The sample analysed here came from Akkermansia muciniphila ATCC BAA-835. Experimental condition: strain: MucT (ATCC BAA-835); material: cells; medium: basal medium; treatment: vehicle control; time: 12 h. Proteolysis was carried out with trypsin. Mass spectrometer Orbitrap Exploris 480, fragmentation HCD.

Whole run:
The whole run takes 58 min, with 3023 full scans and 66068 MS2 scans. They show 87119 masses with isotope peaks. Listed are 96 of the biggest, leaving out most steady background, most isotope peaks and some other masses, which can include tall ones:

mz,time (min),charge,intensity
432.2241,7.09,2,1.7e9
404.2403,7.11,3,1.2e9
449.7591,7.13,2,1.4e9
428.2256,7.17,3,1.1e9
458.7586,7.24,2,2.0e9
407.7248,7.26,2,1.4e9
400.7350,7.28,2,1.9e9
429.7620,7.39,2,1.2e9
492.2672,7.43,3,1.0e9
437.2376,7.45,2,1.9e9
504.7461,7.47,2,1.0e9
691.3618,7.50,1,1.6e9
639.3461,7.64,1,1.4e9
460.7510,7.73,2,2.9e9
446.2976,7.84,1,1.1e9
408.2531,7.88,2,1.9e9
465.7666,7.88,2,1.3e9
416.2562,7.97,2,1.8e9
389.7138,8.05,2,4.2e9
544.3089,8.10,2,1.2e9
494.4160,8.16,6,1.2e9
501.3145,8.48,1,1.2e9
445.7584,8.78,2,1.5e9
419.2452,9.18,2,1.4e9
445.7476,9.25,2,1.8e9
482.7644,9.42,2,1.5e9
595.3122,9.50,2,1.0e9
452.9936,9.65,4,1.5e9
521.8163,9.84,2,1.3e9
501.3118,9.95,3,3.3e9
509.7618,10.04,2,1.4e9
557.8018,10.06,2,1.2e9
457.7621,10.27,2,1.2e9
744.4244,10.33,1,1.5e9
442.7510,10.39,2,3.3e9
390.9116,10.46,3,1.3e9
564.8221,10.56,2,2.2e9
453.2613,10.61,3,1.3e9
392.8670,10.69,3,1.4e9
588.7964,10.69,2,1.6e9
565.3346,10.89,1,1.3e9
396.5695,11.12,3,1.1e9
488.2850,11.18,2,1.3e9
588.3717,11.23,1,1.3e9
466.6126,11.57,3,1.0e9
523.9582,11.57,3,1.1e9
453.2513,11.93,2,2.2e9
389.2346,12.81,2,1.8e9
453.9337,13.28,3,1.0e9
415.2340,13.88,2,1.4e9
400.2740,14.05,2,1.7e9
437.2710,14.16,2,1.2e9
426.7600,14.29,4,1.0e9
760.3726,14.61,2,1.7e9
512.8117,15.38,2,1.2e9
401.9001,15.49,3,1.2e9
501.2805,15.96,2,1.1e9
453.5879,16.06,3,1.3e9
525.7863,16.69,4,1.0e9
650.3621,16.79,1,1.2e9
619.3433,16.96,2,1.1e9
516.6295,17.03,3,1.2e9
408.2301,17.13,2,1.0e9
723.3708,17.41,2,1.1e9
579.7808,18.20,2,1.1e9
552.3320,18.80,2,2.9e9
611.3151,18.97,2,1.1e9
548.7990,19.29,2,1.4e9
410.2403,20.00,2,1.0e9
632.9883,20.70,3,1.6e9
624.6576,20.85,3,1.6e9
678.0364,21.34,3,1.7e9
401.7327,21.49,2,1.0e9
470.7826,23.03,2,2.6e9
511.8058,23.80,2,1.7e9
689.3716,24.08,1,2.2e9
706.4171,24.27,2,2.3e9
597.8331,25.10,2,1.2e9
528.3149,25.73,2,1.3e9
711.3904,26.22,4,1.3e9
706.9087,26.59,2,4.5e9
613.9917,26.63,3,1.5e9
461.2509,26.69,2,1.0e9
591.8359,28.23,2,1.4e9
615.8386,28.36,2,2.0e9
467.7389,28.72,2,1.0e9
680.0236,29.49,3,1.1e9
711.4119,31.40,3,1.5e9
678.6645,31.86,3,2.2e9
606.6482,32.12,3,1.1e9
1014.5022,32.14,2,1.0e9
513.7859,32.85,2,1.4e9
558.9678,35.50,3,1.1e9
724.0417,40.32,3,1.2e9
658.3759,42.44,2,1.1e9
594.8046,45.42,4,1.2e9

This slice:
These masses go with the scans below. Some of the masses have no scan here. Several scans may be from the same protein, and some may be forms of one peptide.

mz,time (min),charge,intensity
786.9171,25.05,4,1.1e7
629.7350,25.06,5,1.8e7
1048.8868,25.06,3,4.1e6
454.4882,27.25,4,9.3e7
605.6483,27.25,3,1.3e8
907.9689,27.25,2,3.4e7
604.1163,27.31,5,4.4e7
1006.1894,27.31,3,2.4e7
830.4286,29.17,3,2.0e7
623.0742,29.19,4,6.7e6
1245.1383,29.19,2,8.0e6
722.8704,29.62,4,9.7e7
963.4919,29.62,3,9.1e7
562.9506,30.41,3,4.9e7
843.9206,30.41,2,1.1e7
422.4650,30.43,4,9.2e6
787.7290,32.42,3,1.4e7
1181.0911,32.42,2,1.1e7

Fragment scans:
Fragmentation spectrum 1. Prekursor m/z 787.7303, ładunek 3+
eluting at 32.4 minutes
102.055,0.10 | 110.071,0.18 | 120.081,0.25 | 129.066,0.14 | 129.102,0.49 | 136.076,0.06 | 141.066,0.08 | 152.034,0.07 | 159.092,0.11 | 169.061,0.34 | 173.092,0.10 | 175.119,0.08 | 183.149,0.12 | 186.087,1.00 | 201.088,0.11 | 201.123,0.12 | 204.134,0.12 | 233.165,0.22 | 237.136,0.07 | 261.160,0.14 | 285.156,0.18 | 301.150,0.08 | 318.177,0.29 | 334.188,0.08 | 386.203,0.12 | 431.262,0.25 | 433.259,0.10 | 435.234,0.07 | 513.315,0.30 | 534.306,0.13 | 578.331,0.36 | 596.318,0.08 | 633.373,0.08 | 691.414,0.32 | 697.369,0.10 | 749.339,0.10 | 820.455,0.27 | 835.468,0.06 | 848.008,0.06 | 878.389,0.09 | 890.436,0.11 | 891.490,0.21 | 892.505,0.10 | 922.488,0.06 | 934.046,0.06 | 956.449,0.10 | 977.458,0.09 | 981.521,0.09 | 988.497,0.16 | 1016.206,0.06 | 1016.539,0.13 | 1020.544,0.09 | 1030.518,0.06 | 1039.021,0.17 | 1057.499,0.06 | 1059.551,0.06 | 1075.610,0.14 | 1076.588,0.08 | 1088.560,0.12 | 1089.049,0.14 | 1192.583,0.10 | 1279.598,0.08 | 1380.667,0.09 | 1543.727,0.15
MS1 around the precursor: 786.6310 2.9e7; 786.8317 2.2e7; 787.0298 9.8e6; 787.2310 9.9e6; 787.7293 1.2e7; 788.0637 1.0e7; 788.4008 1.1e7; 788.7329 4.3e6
What each peak is:
ion	m/z
y2 +GK	204.134
y3 +N	318.177
y4 +L	431.262
y5 +F	578.331
y6 +L	691.414
y7 +E	820.455
y8 +A	891.490
y9 +E	1020.544
y11 +GD	1192.583
y13 +TS	1380.667
y14 +Y	1543.727
y16^2+ +HV	890.436
y18^2+ +PV	988.497
y19^2+ +T	1039.021
y20^2+ +V	1088.560
b2 +GQ	186.087
b3 +V	285.156
b4 +T	386.203
b9	981.521
y1-H2O	129.102
y3-NH3	301.150
y19-NH3^2+	1030.518
b2-NH3	169.061
internal EA-CO	173.092
internal EA	201.088
internal VT	201.123
internal LF-CO	233.165
internal VH	237.136
internal LF	261.160
internal PVH	334.188
internal PVHV	433.259
internal TPVH	435.234
internal PVHVY	596.318
internal PVHVYT	697.369
imm. E	102.055
imm. H	110.071
imm. F	120.081
imm. Y	136.076
Proposed peptide: GQVTPVHVYTSGDEAELFLNGK (99%)
Source protein: Glycoside hydrolase family 2 sugar binding (Amuc_0290, B2UMS6)

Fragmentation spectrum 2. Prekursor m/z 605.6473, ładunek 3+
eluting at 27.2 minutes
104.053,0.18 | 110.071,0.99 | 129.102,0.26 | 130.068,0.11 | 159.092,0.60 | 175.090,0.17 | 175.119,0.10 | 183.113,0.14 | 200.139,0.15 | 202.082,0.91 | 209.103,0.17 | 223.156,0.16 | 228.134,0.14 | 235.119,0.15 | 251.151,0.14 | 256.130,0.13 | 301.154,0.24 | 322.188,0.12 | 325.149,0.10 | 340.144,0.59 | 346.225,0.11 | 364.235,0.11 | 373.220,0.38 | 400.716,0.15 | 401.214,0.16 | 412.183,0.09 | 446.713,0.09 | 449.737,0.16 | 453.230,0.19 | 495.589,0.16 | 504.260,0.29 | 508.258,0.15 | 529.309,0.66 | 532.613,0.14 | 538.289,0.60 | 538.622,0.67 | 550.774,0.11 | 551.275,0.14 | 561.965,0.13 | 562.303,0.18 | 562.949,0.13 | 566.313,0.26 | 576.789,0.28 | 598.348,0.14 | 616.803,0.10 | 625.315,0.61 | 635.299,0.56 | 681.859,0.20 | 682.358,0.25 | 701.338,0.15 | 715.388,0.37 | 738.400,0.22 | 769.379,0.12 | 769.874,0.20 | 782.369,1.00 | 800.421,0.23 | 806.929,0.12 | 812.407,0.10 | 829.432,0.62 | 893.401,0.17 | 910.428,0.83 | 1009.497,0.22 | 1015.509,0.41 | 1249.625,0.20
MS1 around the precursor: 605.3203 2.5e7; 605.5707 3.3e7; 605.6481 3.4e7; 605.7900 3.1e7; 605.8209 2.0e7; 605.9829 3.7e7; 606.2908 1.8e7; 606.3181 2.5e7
What each peak is:
ion	m/z
y4	529.309
y5 +W	715.388
y6 +N	829.432
y7 +W	1015.509
y7^2+	508.258
y8^2+ +H	576.789
y9 +P	1249.625
y9^2+	625.315
y10^2+ +L	681.859
y11^2+ +I	738.400
y12^2+ +H	806.929
y12^3+	538.289
y13^3+ +A	561.965
b3 +MAH	340.144
b4 +I	453.230
b5 +L	566.313
b7 +PH	800.421
b7^2+	400.716
b9^2+ +WN	550.774
y1-H2O	129.102
y6-NH3	812.407
y9-NH3^2+	616.803
b10-NH3^2+	635.299
a2	175.090
internal AH	209.103
internal HI-CO	223.156
internal PH	235.119
internal HI	251.151
internal AHI	322.188
internal HIL	364.235
imm. M	104.053
imm. H	110.071
imm. W	159.092
y12^3+ isotope	538.622
b9^2+ isotope	551.275
y13^3+ isotope	562.303
y10^2+ isotope	682.358
Proposed peptide: MAHILPHWNWPERK (99%)
Source protein: Glycoside hydrolase family 2 sugar binding (Amuc_0290, B2UMS6)
Likely co-fragmented peptide: SNVQFMMPTR, charge 2, m/z 605.79; its peaks: y1 175.119, b2 202.082, y3 373.220, y4 504.260, y6 782.369, y7 910.428, y8 1009.497

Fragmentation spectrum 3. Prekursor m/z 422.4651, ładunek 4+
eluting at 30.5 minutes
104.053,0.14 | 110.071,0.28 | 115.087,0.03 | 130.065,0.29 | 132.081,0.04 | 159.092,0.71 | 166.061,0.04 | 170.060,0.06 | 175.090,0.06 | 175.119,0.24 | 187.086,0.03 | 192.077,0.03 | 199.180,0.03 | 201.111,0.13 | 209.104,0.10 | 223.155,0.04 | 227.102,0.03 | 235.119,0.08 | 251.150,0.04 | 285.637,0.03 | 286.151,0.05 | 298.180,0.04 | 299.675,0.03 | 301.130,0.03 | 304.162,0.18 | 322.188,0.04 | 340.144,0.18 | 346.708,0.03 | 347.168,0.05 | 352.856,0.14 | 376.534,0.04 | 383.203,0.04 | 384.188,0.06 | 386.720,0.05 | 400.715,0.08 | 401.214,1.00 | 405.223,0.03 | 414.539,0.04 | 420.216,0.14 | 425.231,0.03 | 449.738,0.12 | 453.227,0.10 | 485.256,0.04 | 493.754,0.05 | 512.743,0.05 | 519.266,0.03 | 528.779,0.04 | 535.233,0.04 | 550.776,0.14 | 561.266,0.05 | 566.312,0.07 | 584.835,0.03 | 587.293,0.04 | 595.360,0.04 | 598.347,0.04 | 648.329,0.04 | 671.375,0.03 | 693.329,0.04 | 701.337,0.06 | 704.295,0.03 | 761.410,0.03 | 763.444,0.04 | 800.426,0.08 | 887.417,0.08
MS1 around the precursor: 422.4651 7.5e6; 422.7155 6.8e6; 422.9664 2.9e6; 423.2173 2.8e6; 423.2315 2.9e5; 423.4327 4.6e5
Relative to scan 2, the neutral mass is about 128.09 Da lighter. Recurring here: scan 2's b3, b4, b5, b7, b7^2+ and b9^2+. Shifted by that mass, divided by the ion's charge: scan 2's y4 to 401.214 (y3 here), y5 to 587.293 (y4 here), y6 to 701.337 (y5 here), y7 to 887.417 (y6 here), y8^2+ to 512.743 (y7^2+ here).
What each peak is:
ion	m/z
y1 +R	175.119
y2 +E	304.162
y3 +P	401.214
y3^2+	201.111
y4 +W	587.293
y5 +N	701.337
y6 +W	887.417
y7^2+ +H	512.743
y8^2+ +P	561.266
y12^3+	519.266
b3 +MAH	340.144
b4 +I	453.227
b5 +L	566.312
b7 +PH	800.426
b7^2+	400.715
b8^2+ +W	493.754
b9^2+ +N	550.776
y2-H2O	286.151
y3-H2O	383.203
y3-NH3	384.188
y4-NH3^2+	285.637
a2	175.090
a4	425.231
internal AH	209.104
internal HI-CO	223.155
internal PE	227.102
internal PH	235.119
internal HI	251.150
internal WN	301.130
internal AHI	322.188
imm. M	104.053
imm. H	110.071
imm. W	159.092
Proposed peptide: MAHILPHWNWPER (99%)
Source protein: Glycoside hydrolase family 2 sugar binding (Amuc_0290, B2UMS6)

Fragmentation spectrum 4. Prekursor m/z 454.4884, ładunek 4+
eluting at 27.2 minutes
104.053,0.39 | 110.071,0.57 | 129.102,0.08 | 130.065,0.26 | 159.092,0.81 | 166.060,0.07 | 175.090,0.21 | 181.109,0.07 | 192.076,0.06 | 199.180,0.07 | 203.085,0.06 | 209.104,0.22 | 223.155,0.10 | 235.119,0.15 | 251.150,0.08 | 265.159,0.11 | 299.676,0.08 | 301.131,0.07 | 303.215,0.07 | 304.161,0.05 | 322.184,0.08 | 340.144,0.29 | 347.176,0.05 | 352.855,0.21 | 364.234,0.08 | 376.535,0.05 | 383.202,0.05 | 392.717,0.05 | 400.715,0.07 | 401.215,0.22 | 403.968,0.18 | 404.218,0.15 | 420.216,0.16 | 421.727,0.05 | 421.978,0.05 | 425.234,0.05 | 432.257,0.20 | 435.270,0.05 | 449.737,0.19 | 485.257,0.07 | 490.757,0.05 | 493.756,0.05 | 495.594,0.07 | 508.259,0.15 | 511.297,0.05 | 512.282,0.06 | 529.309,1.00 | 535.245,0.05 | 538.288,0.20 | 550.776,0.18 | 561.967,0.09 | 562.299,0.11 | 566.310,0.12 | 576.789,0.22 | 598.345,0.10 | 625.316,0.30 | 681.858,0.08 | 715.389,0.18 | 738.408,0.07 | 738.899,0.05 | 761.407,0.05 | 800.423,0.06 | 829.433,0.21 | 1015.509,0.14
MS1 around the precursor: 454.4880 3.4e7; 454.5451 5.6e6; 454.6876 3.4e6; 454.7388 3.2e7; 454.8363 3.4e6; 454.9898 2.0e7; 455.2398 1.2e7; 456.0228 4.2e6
Same neutral mass as scan 2, in a different charge state and at about the same time. Recurring here: scan 2's y6, y7, y7^2+, y8^2+, y9^2+, y10^2+, y12^3+ and y13^3+.
What each peak is:
ion	m/z
y2 +RK	303.215
y3 +E	432.257
y4 +P	529.309
y4^2+	265.159
y5 +W	715.389
y6 +N	829.433
y7 +W	1015.509
y7^2+	508.259
y8^2+ +H	576.789
y9^2+ +P	625.316
y10^2+ +L	681.858
y12^3+ +HI	538.288
y12^4+	403.968
y13^3+ +A	561.967
y13^4+	421.727
b2 +MA	203.085
b3 +H	340.144
b5 +IL	566.310
b7 +PH	800.423
b7^2+	400.715
b8^2+ +W	493.756
b9^2+ +N	550.776
y1-H2O	129.102
y4-H2O	511.297
y4-NH3	512.282
a2	175.090
internal AH-CO	181.109
internal AH	209.104
internal HI-CO	223.155
internal PH	235.119
internal HI	251.150
internal WN	301.131
internal HIL	364.234
internal PER	383.202
internal AHIL	435.270
internal PHWN	535.245
imm. M	104.053
imm. H	110.071
imm. W	159.092
y12^4+ isotope	404.218
y13^4+ isotope	421.978
y13^3+ isotope	562.299
Proposed peptide: MAHILPHWNWPERK (99%)
Source protein: Glycoside hydrolase family 2 sugar binding (Amuc_0290, B2UMS6)

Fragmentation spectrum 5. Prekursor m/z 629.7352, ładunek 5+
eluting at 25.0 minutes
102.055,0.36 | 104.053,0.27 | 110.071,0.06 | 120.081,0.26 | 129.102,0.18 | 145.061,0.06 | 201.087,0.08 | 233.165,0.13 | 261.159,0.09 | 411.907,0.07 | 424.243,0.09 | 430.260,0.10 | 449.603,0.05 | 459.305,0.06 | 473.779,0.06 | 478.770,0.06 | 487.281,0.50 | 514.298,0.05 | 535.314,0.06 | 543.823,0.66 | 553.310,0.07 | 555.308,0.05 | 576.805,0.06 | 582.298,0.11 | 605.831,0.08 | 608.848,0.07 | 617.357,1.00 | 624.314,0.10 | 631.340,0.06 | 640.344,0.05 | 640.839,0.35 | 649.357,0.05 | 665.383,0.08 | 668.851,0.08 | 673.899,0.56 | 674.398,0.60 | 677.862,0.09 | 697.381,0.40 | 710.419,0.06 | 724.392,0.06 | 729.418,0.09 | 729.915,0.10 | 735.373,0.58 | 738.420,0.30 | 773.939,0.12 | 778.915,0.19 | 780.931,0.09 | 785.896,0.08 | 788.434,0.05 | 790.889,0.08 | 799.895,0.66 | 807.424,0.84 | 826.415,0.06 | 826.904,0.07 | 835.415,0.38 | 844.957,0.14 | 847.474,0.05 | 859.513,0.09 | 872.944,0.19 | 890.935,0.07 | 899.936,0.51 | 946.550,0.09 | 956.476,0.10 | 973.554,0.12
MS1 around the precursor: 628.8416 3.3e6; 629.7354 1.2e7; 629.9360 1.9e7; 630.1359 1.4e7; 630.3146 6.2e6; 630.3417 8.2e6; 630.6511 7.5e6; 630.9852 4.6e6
What each peak is:
ion	m/z
y4	459.305
y6 +SQ	674.398
y8 +GK	859.513
y8^2+	430.260
y9 +N	973.554
y9^2+	487.281
y10^2+ +L	543.823
y11^2+ +F	617.357
y11^3+	411.907
y12^2+ +L	673.899
y12^3+	449.603
y13^2+ +E	738.420
y14^2+ +A	773.939
b5	514.298
b7 +PV	710.419
b8 +H	847.474
b8^2+	424.243
b9 +V	946.550
b9^2+	473.779
b10^2+ +Y	555.308
b11^2+ +T	605.831
b13^2+ +SG	677.862
b14^2+ +D	735.373
b15^2+ +E	799.895
b16^2+ +A	835.415
b17^2+ +E	899.936
b18^2+ +L	956.476
y1-H2O	129.102
y9-NH3^2+	478.770
y10-NH3^2+	535.314
y11-NH3^2+	608.848
y12-NH3^2+	665.383
y13-H2O^2+	729.418
b12-H2O^2+	640.344
b12-NH3^2+	640.839
b13-H2O^2+	668.851
b15-H2O^2+	790.889
b16-H2O^2+	826.415
b16-NH3^2+	826.904
b17-H2O^2+	890.935
internal SG	145.061
internal EA	201.087
internal LF-CO	233.165
internal LF	261.159
imm. E	102.055
imm. H	110.071
imm. F	120.081
y13-H2O^2+ isotope	729.915
Proposed peptide: KGQVTPVHVYTSGDEAELFLNGKSQGVRK (99%)
Source protein: Glycoside hydrolase family 2 sugar binding (Amuc_0290, B2UMS6)

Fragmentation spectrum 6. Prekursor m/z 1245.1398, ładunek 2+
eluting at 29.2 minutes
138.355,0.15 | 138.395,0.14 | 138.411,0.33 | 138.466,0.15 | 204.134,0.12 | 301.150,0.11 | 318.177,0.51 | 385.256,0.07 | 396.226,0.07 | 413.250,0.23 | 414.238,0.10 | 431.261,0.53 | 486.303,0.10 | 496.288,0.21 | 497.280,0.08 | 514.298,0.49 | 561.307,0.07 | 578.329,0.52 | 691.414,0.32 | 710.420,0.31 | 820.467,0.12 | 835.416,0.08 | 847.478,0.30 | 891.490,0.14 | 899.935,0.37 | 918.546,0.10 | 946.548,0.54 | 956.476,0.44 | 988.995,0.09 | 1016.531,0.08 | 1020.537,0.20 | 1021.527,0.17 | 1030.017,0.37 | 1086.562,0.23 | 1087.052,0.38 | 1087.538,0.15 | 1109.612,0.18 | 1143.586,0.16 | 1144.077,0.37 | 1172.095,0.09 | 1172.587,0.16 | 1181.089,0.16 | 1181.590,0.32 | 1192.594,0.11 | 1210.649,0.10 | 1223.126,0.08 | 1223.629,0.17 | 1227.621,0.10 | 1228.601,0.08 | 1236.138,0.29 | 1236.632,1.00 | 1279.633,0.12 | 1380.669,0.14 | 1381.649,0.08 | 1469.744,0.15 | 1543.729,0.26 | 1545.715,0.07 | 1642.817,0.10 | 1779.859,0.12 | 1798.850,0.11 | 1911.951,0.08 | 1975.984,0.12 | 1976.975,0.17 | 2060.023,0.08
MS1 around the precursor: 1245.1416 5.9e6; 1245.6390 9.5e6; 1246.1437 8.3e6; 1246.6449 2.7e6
Relative to scan 1, the neutral mass is about 128.10 Da heavier. Shared peaks include that scan's y5, y6, y7, y8, y9, y11, y13 and y14. Shifted by that mass: scan 1's b3 to 413.250 (b4 here), b4 to 514.298 (b5 here), b9 to 1109.612 (b10 here).
What each peak is:
ion	m/z
y2 +GK	204.134
y3 +N	318.177
y4 +L	431.261
y5 +F	578.329
y6 +L	691.414
y7 +E	820.467
y8 +A	891.490
y9 +E	1020.537
y11 +GD	1192.594
y12 +S	1279.633
y13 +T	1380.669
y14 +Y	1543.729
y15 +V	1642.817
y16 +H	1779.859
y18 +PV	1975.984
y22^2+	1181.089
b4	413.250
b5 +T	514.298
b7 +PV	710.420
b8 +H	847.478
b9 +V	946.548
b10 +Y	1109.612
b11 +T	1210.649
b14 +SGD	1469.744
b16^2+ +EA	835.416
b17 +E	1798.850
b17^2+	899.935
b18 +L	1911.951
b18^2+	956.476
b19^2+ +F	1030.017
b20^2+ +L	1086.562
b21^2+ +N	1143.586
b22^2+ +G	1172.095
y3-NH3	301.150
y4-NH3	414.238
y5-NH3	561.307
y19-NH3	2060.023
y21-NH3^2+	1144.077
y22-NH3^2+	1172.587
b4-NH3	396.226
b5-H2O	496.288
a4	385.256
a5	486.303
precursor-H2O^2+	1236.138
precursor-NH3^2+	1236.632
y22^2+ isotope	1181.590
y18 isotope	1976.975
Proposed peptide: KGQVTPVHVYTSGDEAELFLNGK (99%)
Source protein: Glycoside hydrolase family 2 sugar binding (Amuc_0290, B2UMS6)

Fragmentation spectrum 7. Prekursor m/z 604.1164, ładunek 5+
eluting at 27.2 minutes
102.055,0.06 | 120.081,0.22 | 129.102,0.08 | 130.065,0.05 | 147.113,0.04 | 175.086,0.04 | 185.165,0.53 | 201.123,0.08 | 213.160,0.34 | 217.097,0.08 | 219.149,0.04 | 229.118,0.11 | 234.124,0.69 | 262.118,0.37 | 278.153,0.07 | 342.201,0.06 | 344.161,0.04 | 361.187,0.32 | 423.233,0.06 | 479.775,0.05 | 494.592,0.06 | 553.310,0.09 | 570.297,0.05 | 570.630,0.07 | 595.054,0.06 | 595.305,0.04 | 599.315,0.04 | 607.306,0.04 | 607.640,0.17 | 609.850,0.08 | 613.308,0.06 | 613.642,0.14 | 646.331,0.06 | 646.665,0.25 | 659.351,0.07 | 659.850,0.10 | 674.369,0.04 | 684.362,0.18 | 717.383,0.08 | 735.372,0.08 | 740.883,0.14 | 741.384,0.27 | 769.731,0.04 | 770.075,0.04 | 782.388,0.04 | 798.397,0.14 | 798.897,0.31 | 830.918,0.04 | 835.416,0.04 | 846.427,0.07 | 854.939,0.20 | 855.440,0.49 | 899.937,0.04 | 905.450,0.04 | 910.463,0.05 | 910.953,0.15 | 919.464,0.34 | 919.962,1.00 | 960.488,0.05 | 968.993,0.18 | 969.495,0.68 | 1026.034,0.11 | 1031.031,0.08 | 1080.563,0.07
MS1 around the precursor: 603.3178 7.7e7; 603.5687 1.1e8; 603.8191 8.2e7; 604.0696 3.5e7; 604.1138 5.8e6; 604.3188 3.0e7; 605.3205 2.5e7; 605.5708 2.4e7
Compared with scan 5, this peptide measures about 128.09 Da lighter. The peaks in common include scan 5's b14^2+, b16^2+ and b17^2+. Shifted by that mass, divided by the ion's charge: that scan's y9^2+ to 423.233 (y8^2+ here), y10^2+ to 479.775 (y9^2+ here), y11^2+ to 553.310 (y10^2+ here), y12^2+ to 609.850 (y11^2+ here), y13^2+ to 674.369 (y12^2+ here).
What each peak is:
ion	m/z
y8^2+	423.233
y9^2+ +L	479.775
y10^2+ +F	553.310
y11^2+ +L	609.850
y12^2+ +E	674.369
y21^3+	769.731
b14^2+	735.372
b16^2+ +EA	835.416
b17^2+ +E	899.937
imm. E	102.055
imm. F	120.081
Proposed peptide: KGQVTPVHVYTSGDEAELFLNGKSQGVR (90%)
Source protein: Glycoside hydrolase family 2 sugar binding (Amuc_0290, B2UMS6)

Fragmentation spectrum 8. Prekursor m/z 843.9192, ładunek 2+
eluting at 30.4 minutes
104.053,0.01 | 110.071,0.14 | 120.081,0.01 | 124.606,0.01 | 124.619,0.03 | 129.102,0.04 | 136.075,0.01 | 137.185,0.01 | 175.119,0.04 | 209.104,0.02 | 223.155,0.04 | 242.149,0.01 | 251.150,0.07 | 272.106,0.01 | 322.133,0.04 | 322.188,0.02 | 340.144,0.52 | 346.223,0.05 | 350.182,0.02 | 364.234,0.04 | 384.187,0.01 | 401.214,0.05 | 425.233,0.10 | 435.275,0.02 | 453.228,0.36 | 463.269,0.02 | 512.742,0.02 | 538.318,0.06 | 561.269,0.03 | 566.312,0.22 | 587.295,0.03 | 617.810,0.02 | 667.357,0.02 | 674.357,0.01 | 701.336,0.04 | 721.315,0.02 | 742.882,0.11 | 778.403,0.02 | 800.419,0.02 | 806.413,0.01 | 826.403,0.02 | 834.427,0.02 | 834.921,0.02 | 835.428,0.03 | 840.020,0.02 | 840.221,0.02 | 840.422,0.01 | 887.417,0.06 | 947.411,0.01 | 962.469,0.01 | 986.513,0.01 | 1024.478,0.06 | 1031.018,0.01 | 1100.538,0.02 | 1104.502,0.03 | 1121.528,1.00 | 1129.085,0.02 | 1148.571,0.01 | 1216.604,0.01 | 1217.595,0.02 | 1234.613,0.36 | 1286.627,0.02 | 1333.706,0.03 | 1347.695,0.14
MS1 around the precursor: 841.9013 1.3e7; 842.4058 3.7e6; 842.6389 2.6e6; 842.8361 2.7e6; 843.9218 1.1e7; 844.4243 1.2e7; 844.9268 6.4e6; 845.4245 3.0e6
The same neutral mass as scan 3, in a different charge state and at about the same time. Recurring here: scan 3's b7, y1, y3, y4, y5, y6, y7^2+ and y8^2+.
What each peak is:
ion	m/z
y1 +R	175.119
y3 +PE	401.214
y4 +W	587.295
y5 +N	701.336
y6 +W	887.417
y7 +H	1024.478
y7^2+	512.742
y8 +P	1121.528
y8^2+	561.269
y9 +L	1234.613
y9^2+	617.810
y10 +I	1347.695
y10^2+	674.357
y11^2+ +H	742.882
y12^2+ +A	778.403
b3 +MAH	340.144
b4 +I	453.228
b5 +L	566.312
b7 +PH	800.419
b8 +W	986.513
b9 +N	1100.538
b10 +W	1286.627
y3-NH3	384.187
y8-NH3	1104.502
y9-H2O	1216.604
y9-NH3	1217.595
b3-H2O	322.133
a4	425.233
a5	538.318
precursor-H2O^2+	834.921
internal AH	209.104
internal HI-CO	223.155
internal HI	251.150
internal AHI	322.188
internal HIL	364.234
internal AHIL	435.275
imm. M	104.053
imm. H	110.071
precursor-H2O^2+ isotope	835.428
Proposed peptide: MAHILPHWNWPER (99%)
Source protein: Glycoside hydrolase family 2 sugar binding (Amuc_0290, B2UMS6)

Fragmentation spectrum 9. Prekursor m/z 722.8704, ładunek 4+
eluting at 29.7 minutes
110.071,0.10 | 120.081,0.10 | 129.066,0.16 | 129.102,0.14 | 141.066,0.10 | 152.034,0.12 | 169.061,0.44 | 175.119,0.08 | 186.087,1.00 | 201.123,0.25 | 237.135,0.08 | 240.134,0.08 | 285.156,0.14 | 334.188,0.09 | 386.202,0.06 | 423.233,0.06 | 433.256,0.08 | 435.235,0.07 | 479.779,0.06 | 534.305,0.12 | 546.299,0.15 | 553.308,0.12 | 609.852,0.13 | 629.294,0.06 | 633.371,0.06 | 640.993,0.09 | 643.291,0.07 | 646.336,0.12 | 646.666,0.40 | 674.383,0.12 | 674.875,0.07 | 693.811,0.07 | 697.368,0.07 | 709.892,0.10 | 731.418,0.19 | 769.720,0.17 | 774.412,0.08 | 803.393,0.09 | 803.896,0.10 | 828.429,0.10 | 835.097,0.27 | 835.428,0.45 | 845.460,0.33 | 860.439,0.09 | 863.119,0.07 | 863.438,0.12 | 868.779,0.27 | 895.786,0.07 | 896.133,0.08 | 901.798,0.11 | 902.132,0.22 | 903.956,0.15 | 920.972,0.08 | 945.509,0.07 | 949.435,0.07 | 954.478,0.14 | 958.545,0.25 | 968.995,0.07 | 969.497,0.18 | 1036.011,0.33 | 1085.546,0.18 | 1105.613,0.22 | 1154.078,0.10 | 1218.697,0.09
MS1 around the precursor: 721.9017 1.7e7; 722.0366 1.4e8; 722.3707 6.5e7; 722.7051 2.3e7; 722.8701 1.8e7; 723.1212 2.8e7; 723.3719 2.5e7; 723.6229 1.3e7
Relative to scan 7, the neutral mass is about 128.09 Da lighter. The peaks in common include scan 7's y8^2+, y9^2+, y10^2+, y11^2+ and y21^3+.
What each peak is:
ion	m/z
y1 +R	175.119
y5	546.299
y7 +GK	731.418
y8 +N	845.460
y8^2+	423.233
y9 +L	958.545
y9^2+	479.779
y10 +F	1105.613
y10^2+	553.308
y11 +L	1218.697
y11^2+	609.852
y13^2+ +AE	709.892
y14^2+ +E	774.412
y16^2+ +GD	860.439
y17^2+ +S	903.956
y18^2+ +T	954.478
y19^2+ +Y	1036.011
y20^2+ +V	1085.546
y21^2+ +H	1154.078
y21^3+	769.720
y23^3+ +PV	835.097
y24^3+ +T	868.779
y25^3+ +V	901.798
b2 +GQ	186.087
b3 +V	285.156
b4 +T	386.202
y8-NH3	828.429
b2-NH3	169.061
internal VT	201.123
internal VH	237.135
internal PVH	334.188
internal PVHV	433.256
internal TPVH	435.235
internal PVHVYT	697.368
imm. H	110.071
imm. F	120.081
y23^3+ isotope	835.428
y25^3+ isotope	902.132
Proposed peptide: GQVTPVHVYTSGDEAELFLNGKSQGVR (99%)
Source protein: Glycoside hydrolase family 2 sugar binding (Amuc_0290, B2UMS6)

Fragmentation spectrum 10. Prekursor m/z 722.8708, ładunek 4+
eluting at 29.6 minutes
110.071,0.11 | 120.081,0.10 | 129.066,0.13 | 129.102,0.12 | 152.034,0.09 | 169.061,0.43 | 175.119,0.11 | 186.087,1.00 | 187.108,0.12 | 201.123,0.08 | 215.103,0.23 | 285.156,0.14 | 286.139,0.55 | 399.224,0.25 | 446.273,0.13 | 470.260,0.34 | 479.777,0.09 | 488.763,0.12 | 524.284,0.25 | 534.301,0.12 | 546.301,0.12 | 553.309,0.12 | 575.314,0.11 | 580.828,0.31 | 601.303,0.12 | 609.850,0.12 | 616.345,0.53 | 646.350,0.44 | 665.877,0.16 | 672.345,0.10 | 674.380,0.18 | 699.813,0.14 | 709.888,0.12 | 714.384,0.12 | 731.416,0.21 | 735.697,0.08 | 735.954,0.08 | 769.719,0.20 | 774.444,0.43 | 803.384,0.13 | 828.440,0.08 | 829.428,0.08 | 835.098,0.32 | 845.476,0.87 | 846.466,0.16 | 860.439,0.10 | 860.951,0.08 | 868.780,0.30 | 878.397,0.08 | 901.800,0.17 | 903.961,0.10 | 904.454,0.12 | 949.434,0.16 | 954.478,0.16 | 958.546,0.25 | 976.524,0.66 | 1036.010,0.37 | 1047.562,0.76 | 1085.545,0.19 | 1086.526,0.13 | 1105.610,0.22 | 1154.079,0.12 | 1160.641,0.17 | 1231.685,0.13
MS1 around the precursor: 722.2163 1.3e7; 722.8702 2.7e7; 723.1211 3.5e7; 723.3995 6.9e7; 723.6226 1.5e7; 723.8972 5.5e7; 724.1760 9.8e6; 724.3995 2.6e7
The same precursor as scan 9 and at about the same time. Recurring here: that scan's y18^2+, y19^2+, y20^2+, y21^2+, y21^3+, y23^3+, y24^3+ and y25^3+.
What each peak is:
ion	m/z
y1 +R	175.119
y5	546.301
y7 +GK	731.416
y9 +LN	958.546
y9^2+	479.777
y10 +F	1105.610
y10^2+	553.309
y11^2+ +L	609.850
y12^2+ +E	674.380
y13^2+ +A	709.888
y16^2+ +GDE	860.439
y17^2+ +S	903.961
y18^2+ +T	954.478
y19^2+ +Y	1036.010
y20^2+ +V	1085.545
y21^2+ +H	1154.079
y21^3+	769.719
y23^3+ +PV	835.098
y24^3+ +T	868.780
y25^3+ +V	901.800
b2 +GQ	186.087
b3 +V	285.156
y7-NH3	714.384
y8-NH3	828.440
b2-NH3	169.061
imm. H	110.071
imm. F	120.081
Proposed peptide: GQVTPVHVYTSGDEAELFLNGKSQGVR (99%)
Source protein: Glycoside hydrolase family 2 sugar binding (Amuc_0290, B2UMS6)
Likely co-fragmented peptide: DVALAMAKAEGLTR, charge 2, m/z 723.40; its peaks: b2 215.103, b3 286.139, b4 399.224, y4 446.273, b5 470.260, y5 575.314, b6 601.303, y6 646.350, y7 774.444, y9 976.524, y10 1047.562, y11 1160.641, y12 1231.685

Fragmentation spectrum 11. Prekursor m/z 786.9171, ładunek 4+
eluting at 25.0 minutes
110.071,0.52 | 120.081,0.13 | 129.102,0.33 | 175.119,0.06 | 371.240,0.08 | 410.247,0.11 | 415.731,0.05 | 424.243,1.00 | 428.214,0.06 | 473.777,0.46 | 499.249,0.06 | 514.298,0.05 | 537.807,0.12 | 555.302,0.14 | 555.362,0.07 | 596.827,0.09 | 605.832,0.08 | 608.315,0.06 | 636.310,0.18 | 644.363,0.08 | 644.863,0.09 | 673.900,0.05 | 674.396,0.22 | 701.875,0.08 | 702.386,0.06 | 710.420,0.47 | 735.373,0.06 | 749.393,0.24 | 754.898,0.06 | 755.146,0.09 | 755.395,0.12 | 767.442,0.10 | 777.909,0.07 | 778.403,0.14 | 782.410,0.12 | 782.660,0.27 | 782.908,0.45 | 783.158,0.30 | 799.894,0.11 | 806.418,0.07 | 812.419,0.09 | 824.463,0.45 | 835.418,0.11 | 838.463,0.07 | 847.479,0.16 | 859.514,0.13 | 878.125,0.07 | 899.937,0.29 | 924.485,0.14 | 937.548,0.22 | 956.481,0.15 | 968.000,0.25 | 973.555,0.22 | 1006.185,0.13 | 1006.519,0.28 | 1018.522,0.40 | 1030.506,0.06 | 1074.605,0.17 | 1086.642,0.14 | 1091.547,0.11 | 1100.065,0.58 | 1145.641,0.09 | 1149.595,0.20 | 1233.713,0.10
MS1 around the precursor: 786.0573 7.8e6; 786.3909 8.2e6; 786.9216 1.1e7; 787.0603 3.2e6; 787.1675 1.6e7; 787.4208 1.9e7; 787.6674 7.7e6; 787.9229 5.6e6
Same neutral mass as scan 5, at another charge and at about the same time. Shared peaks include that scan's b15^2+, b16^2+, b17^2+, b18^2+, y6, y8, y9 and y12^2+.
What each peak is:
ion	m/z
y6	674.396
y8 +GK	859.514
y9 +N	973.555
y10 +L	1086.642
y11 +F	1233.713
y12^2+ +L	673.900
y15^2+ +EAE	838.463
y17^2+ +GD	924.485
y18^2+ +S	968.000
y19^2+ +T	1018.522
y20^2+ +Y	1100.065
y21^2+ +V	1149.595
y22^3+ +H	812.419
y28^3+	1006.185
y28^4+	754.898
b5	514.298
b7 +PV	710.420
b8 +H	847.479
b8^2+	424.243
b9^2+ +V	473.777
b10^2+ +Y	555.302
b11^2+ +T	605.832
b14^2+ +SGD	735.373
b15^2+ +E	799.894
b16^2+ +A	835.418
b17^2+ +E	899.937
b18^2+ +L	956.481
y1-H2O	129.102
y20-NH3^2+	1091.547
b8-NH3^2+	415.731
b11-H2O^2+	596.827
precursor-H2O^4+	782.410
precursor-NH3^4+	782.660
imm. H	110.071
imm. F	120.081
y28^4+ isotope	755.146
y28^4+ 2nd isotope	755.395
precursor-NH3^4+ isotope	782.908
precursor-NH3^4+ 2nd isotope	783.158
y28^3+ isotope	1006.519
Proposed peptide: KGQVTPVHVYTSGDEAELFLNGKSQGVRK (99%)
Source protein: Glycoside hydrolase family 2 sugar binding (Amuc_0290, B2UMS6)

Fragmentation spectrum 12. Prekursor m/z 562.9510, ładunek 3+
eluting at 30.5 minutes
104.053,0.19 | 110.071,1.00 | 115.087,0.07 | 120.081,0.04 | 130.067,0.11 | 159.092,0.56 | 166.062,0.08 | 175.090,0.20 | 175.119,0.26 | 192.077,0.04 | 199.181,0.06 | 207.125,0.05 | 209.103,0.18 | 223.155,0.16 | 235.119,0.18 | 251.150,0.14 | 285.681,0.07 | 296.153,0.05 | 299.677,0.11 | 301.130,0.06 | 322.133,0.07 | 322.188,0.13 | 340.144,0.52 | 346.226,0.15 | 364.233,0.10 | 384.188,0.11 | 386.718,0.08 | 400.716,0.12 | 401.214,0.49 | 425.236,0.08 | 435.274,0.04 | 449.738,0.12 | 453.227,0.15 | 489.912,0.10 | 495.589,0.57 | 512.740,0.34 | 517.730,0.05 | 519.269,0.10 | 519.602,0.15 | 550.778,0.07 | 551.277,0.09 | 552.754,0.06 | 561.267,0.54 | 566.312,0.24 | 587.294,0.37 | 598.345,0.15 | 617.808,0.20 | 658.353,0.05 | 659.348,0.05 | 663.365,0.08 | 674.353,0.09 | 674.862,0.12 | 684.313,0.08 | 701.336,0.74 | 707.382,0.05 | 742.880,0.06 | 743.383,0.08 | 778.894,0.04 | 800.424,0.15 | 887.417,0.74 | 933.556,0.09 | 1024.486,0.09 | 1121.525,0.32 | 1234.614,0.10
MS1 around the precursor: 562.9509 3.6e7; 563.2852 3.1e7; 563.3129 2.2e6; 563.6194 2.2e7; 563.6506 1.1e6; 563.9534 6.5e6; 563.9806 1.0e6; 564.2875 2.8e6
Same neutral mass as scan 3, at another charge and at about the same time. Recurring here: scan 3's y1, y3, y4, y5, y6, y7^2+, y8^2+ and y12^3+.
What each peak is:
ion	m/z
y1 +R	175.119
y3 +PE	401.214
y4 +W	587.294
y5 +N	701.336
y6 +W	887.417
y7^2+ +H	512.740
y8 +P	1121.525
y8^2+	561.267
y9 +L	1234.614
y9^2+	617.808
y10^2+ +I	674.353
y11^2+ +H	742.880
y11^3+	495.589
y12^3+ +A	519.269
b3 +MAH	340.144
b4 +I	453.227
b5 +L	566.312
b6 +P	663.365
b7 +H	800.424
b7^2+	400.716
b9^2+ +WN	550.778
y3-NH3	384.188
y5-NH3	684.313
y8-NH3^2+	552.754
b3-H2O	322.133
a2	175.090
a4	425.236
internal PH-CO	207.125
internal AH	209.103
internal HI-CO	223.155
internal PH	235.119
internal HI	251.150
internal WN	301.130
internal AHI	322.188
internal HIL	364.233
internal AHIL	435.274
imm. M	104.053
imm. H	110.071
imm. W	159.092
y12^3+ isotope	519.602
b9^2+ isotope	551.277
y11^2+ isotope	743.383
Proposed peptide: MAHILPHWNWPER (99%)
Source protein: Glycoside hydrolase family 2 sugar binding (Amuc_0290, B2UMS6)

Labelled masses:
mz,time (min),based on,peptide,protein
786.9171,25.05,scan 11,KGQVTPVHVYTSGDEAELFLNGKSQGVRK,Glycoside hydrolase family 2 sugar binding (B2UMS6)
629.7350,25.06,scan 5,KGQVTPVHVYTSGDEAELFLNGKSQGVRK,Glycoside hydrolase family 2 sugar binding (B2UMS6)
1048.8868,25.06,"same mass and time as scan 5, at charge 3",KGQVTPVHVYTSGDEAELFLNGKSQGVRK,Glycoside hydrolase family 2 sugar binding (B2UMS6)
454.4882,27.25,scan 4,MAHILPHWNWPERK,Glycoside hydrolase family 2 sugar binding (B2UMS6)
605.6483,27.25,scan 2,MAHILPHWNWPERK,Glycoside hydrolase family 2 sugar binding (B2UMS6)
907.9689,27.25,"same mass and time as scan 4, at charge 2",MAHILPHWNWPERK,Glycoside hydrolase family 2 sugar binding (B2UMS6)
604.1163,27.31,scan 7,KGQVTPVHVYTSGDEAELFLNGKSQGVR,Glycoside hydrolase family 2 sugar binding (B2UMS6)
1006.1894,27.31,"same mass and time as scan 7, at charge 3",KGQVTPVHVYTSGDEAELFLNGKSQGVR,Glycoside hydrolase family 2 sugar binding (B2UMS6)
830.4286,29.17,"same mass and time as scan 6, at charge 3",KGQVTPVHVYTSGDEAELFLNGK,Glycoside hydrolase family 2 sugar binding (B2UMS6)
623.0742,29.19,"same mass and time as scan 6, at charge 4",KGQVTPVHVYTSGDEAELFLNGK,Glycoside hydrolase family 2 sugar binding (B2UMS6)
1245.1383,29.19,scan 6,KGQVTPVHVYTSGDEAELFLNGK,Glycoside hydrolase family 2 sugar binding (B2UMS6)
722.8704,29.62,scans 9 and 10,GQVTPVHVYTSGDEAELFLNGKSQGVR,Glycoside hydrolase family 2 sugar binding (B2UMS6)
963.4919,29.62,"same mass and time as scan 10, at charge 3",GQVTPVHVYTSGDEAELFLNGKSQGVR,Glycoside hydrolase family 2 sugar binding (B2UMS6)
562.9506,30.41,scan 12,MAHILPHWNWPER,Glycoside hydrolase family 2 sugar binding (B2UMS6)
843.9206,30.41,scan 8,MAHILPHWNWPER,Glycoside hydrolase family 2 sugar binding (B2UMS6)
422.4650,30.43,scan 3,MAHILPHWNWPER,Glycoside hydrolase family 2 sugar binding (B2UMS6)
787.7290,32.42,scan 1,GQVTPVHVYTSGDEAELFLNGK,Glycoside hydrolase family 2 sugar binding (B2UMS6)
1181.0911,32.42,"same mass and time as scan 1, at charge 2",GQVTPVHVYTSGDEAELFLNGK,Glycoside hydrolase family 2 sugar binding (B2UMS6)

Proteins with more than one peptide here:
- Scans 1, 2, 3, 4, 5, 6, 7, 8, 9, 10, 11 and 12: 7 peptides of Glycoside hydrolase family 2 sugar binding (Amuc_0290, B2UMS6). These scans cover residues 784-825 of its 986 residues.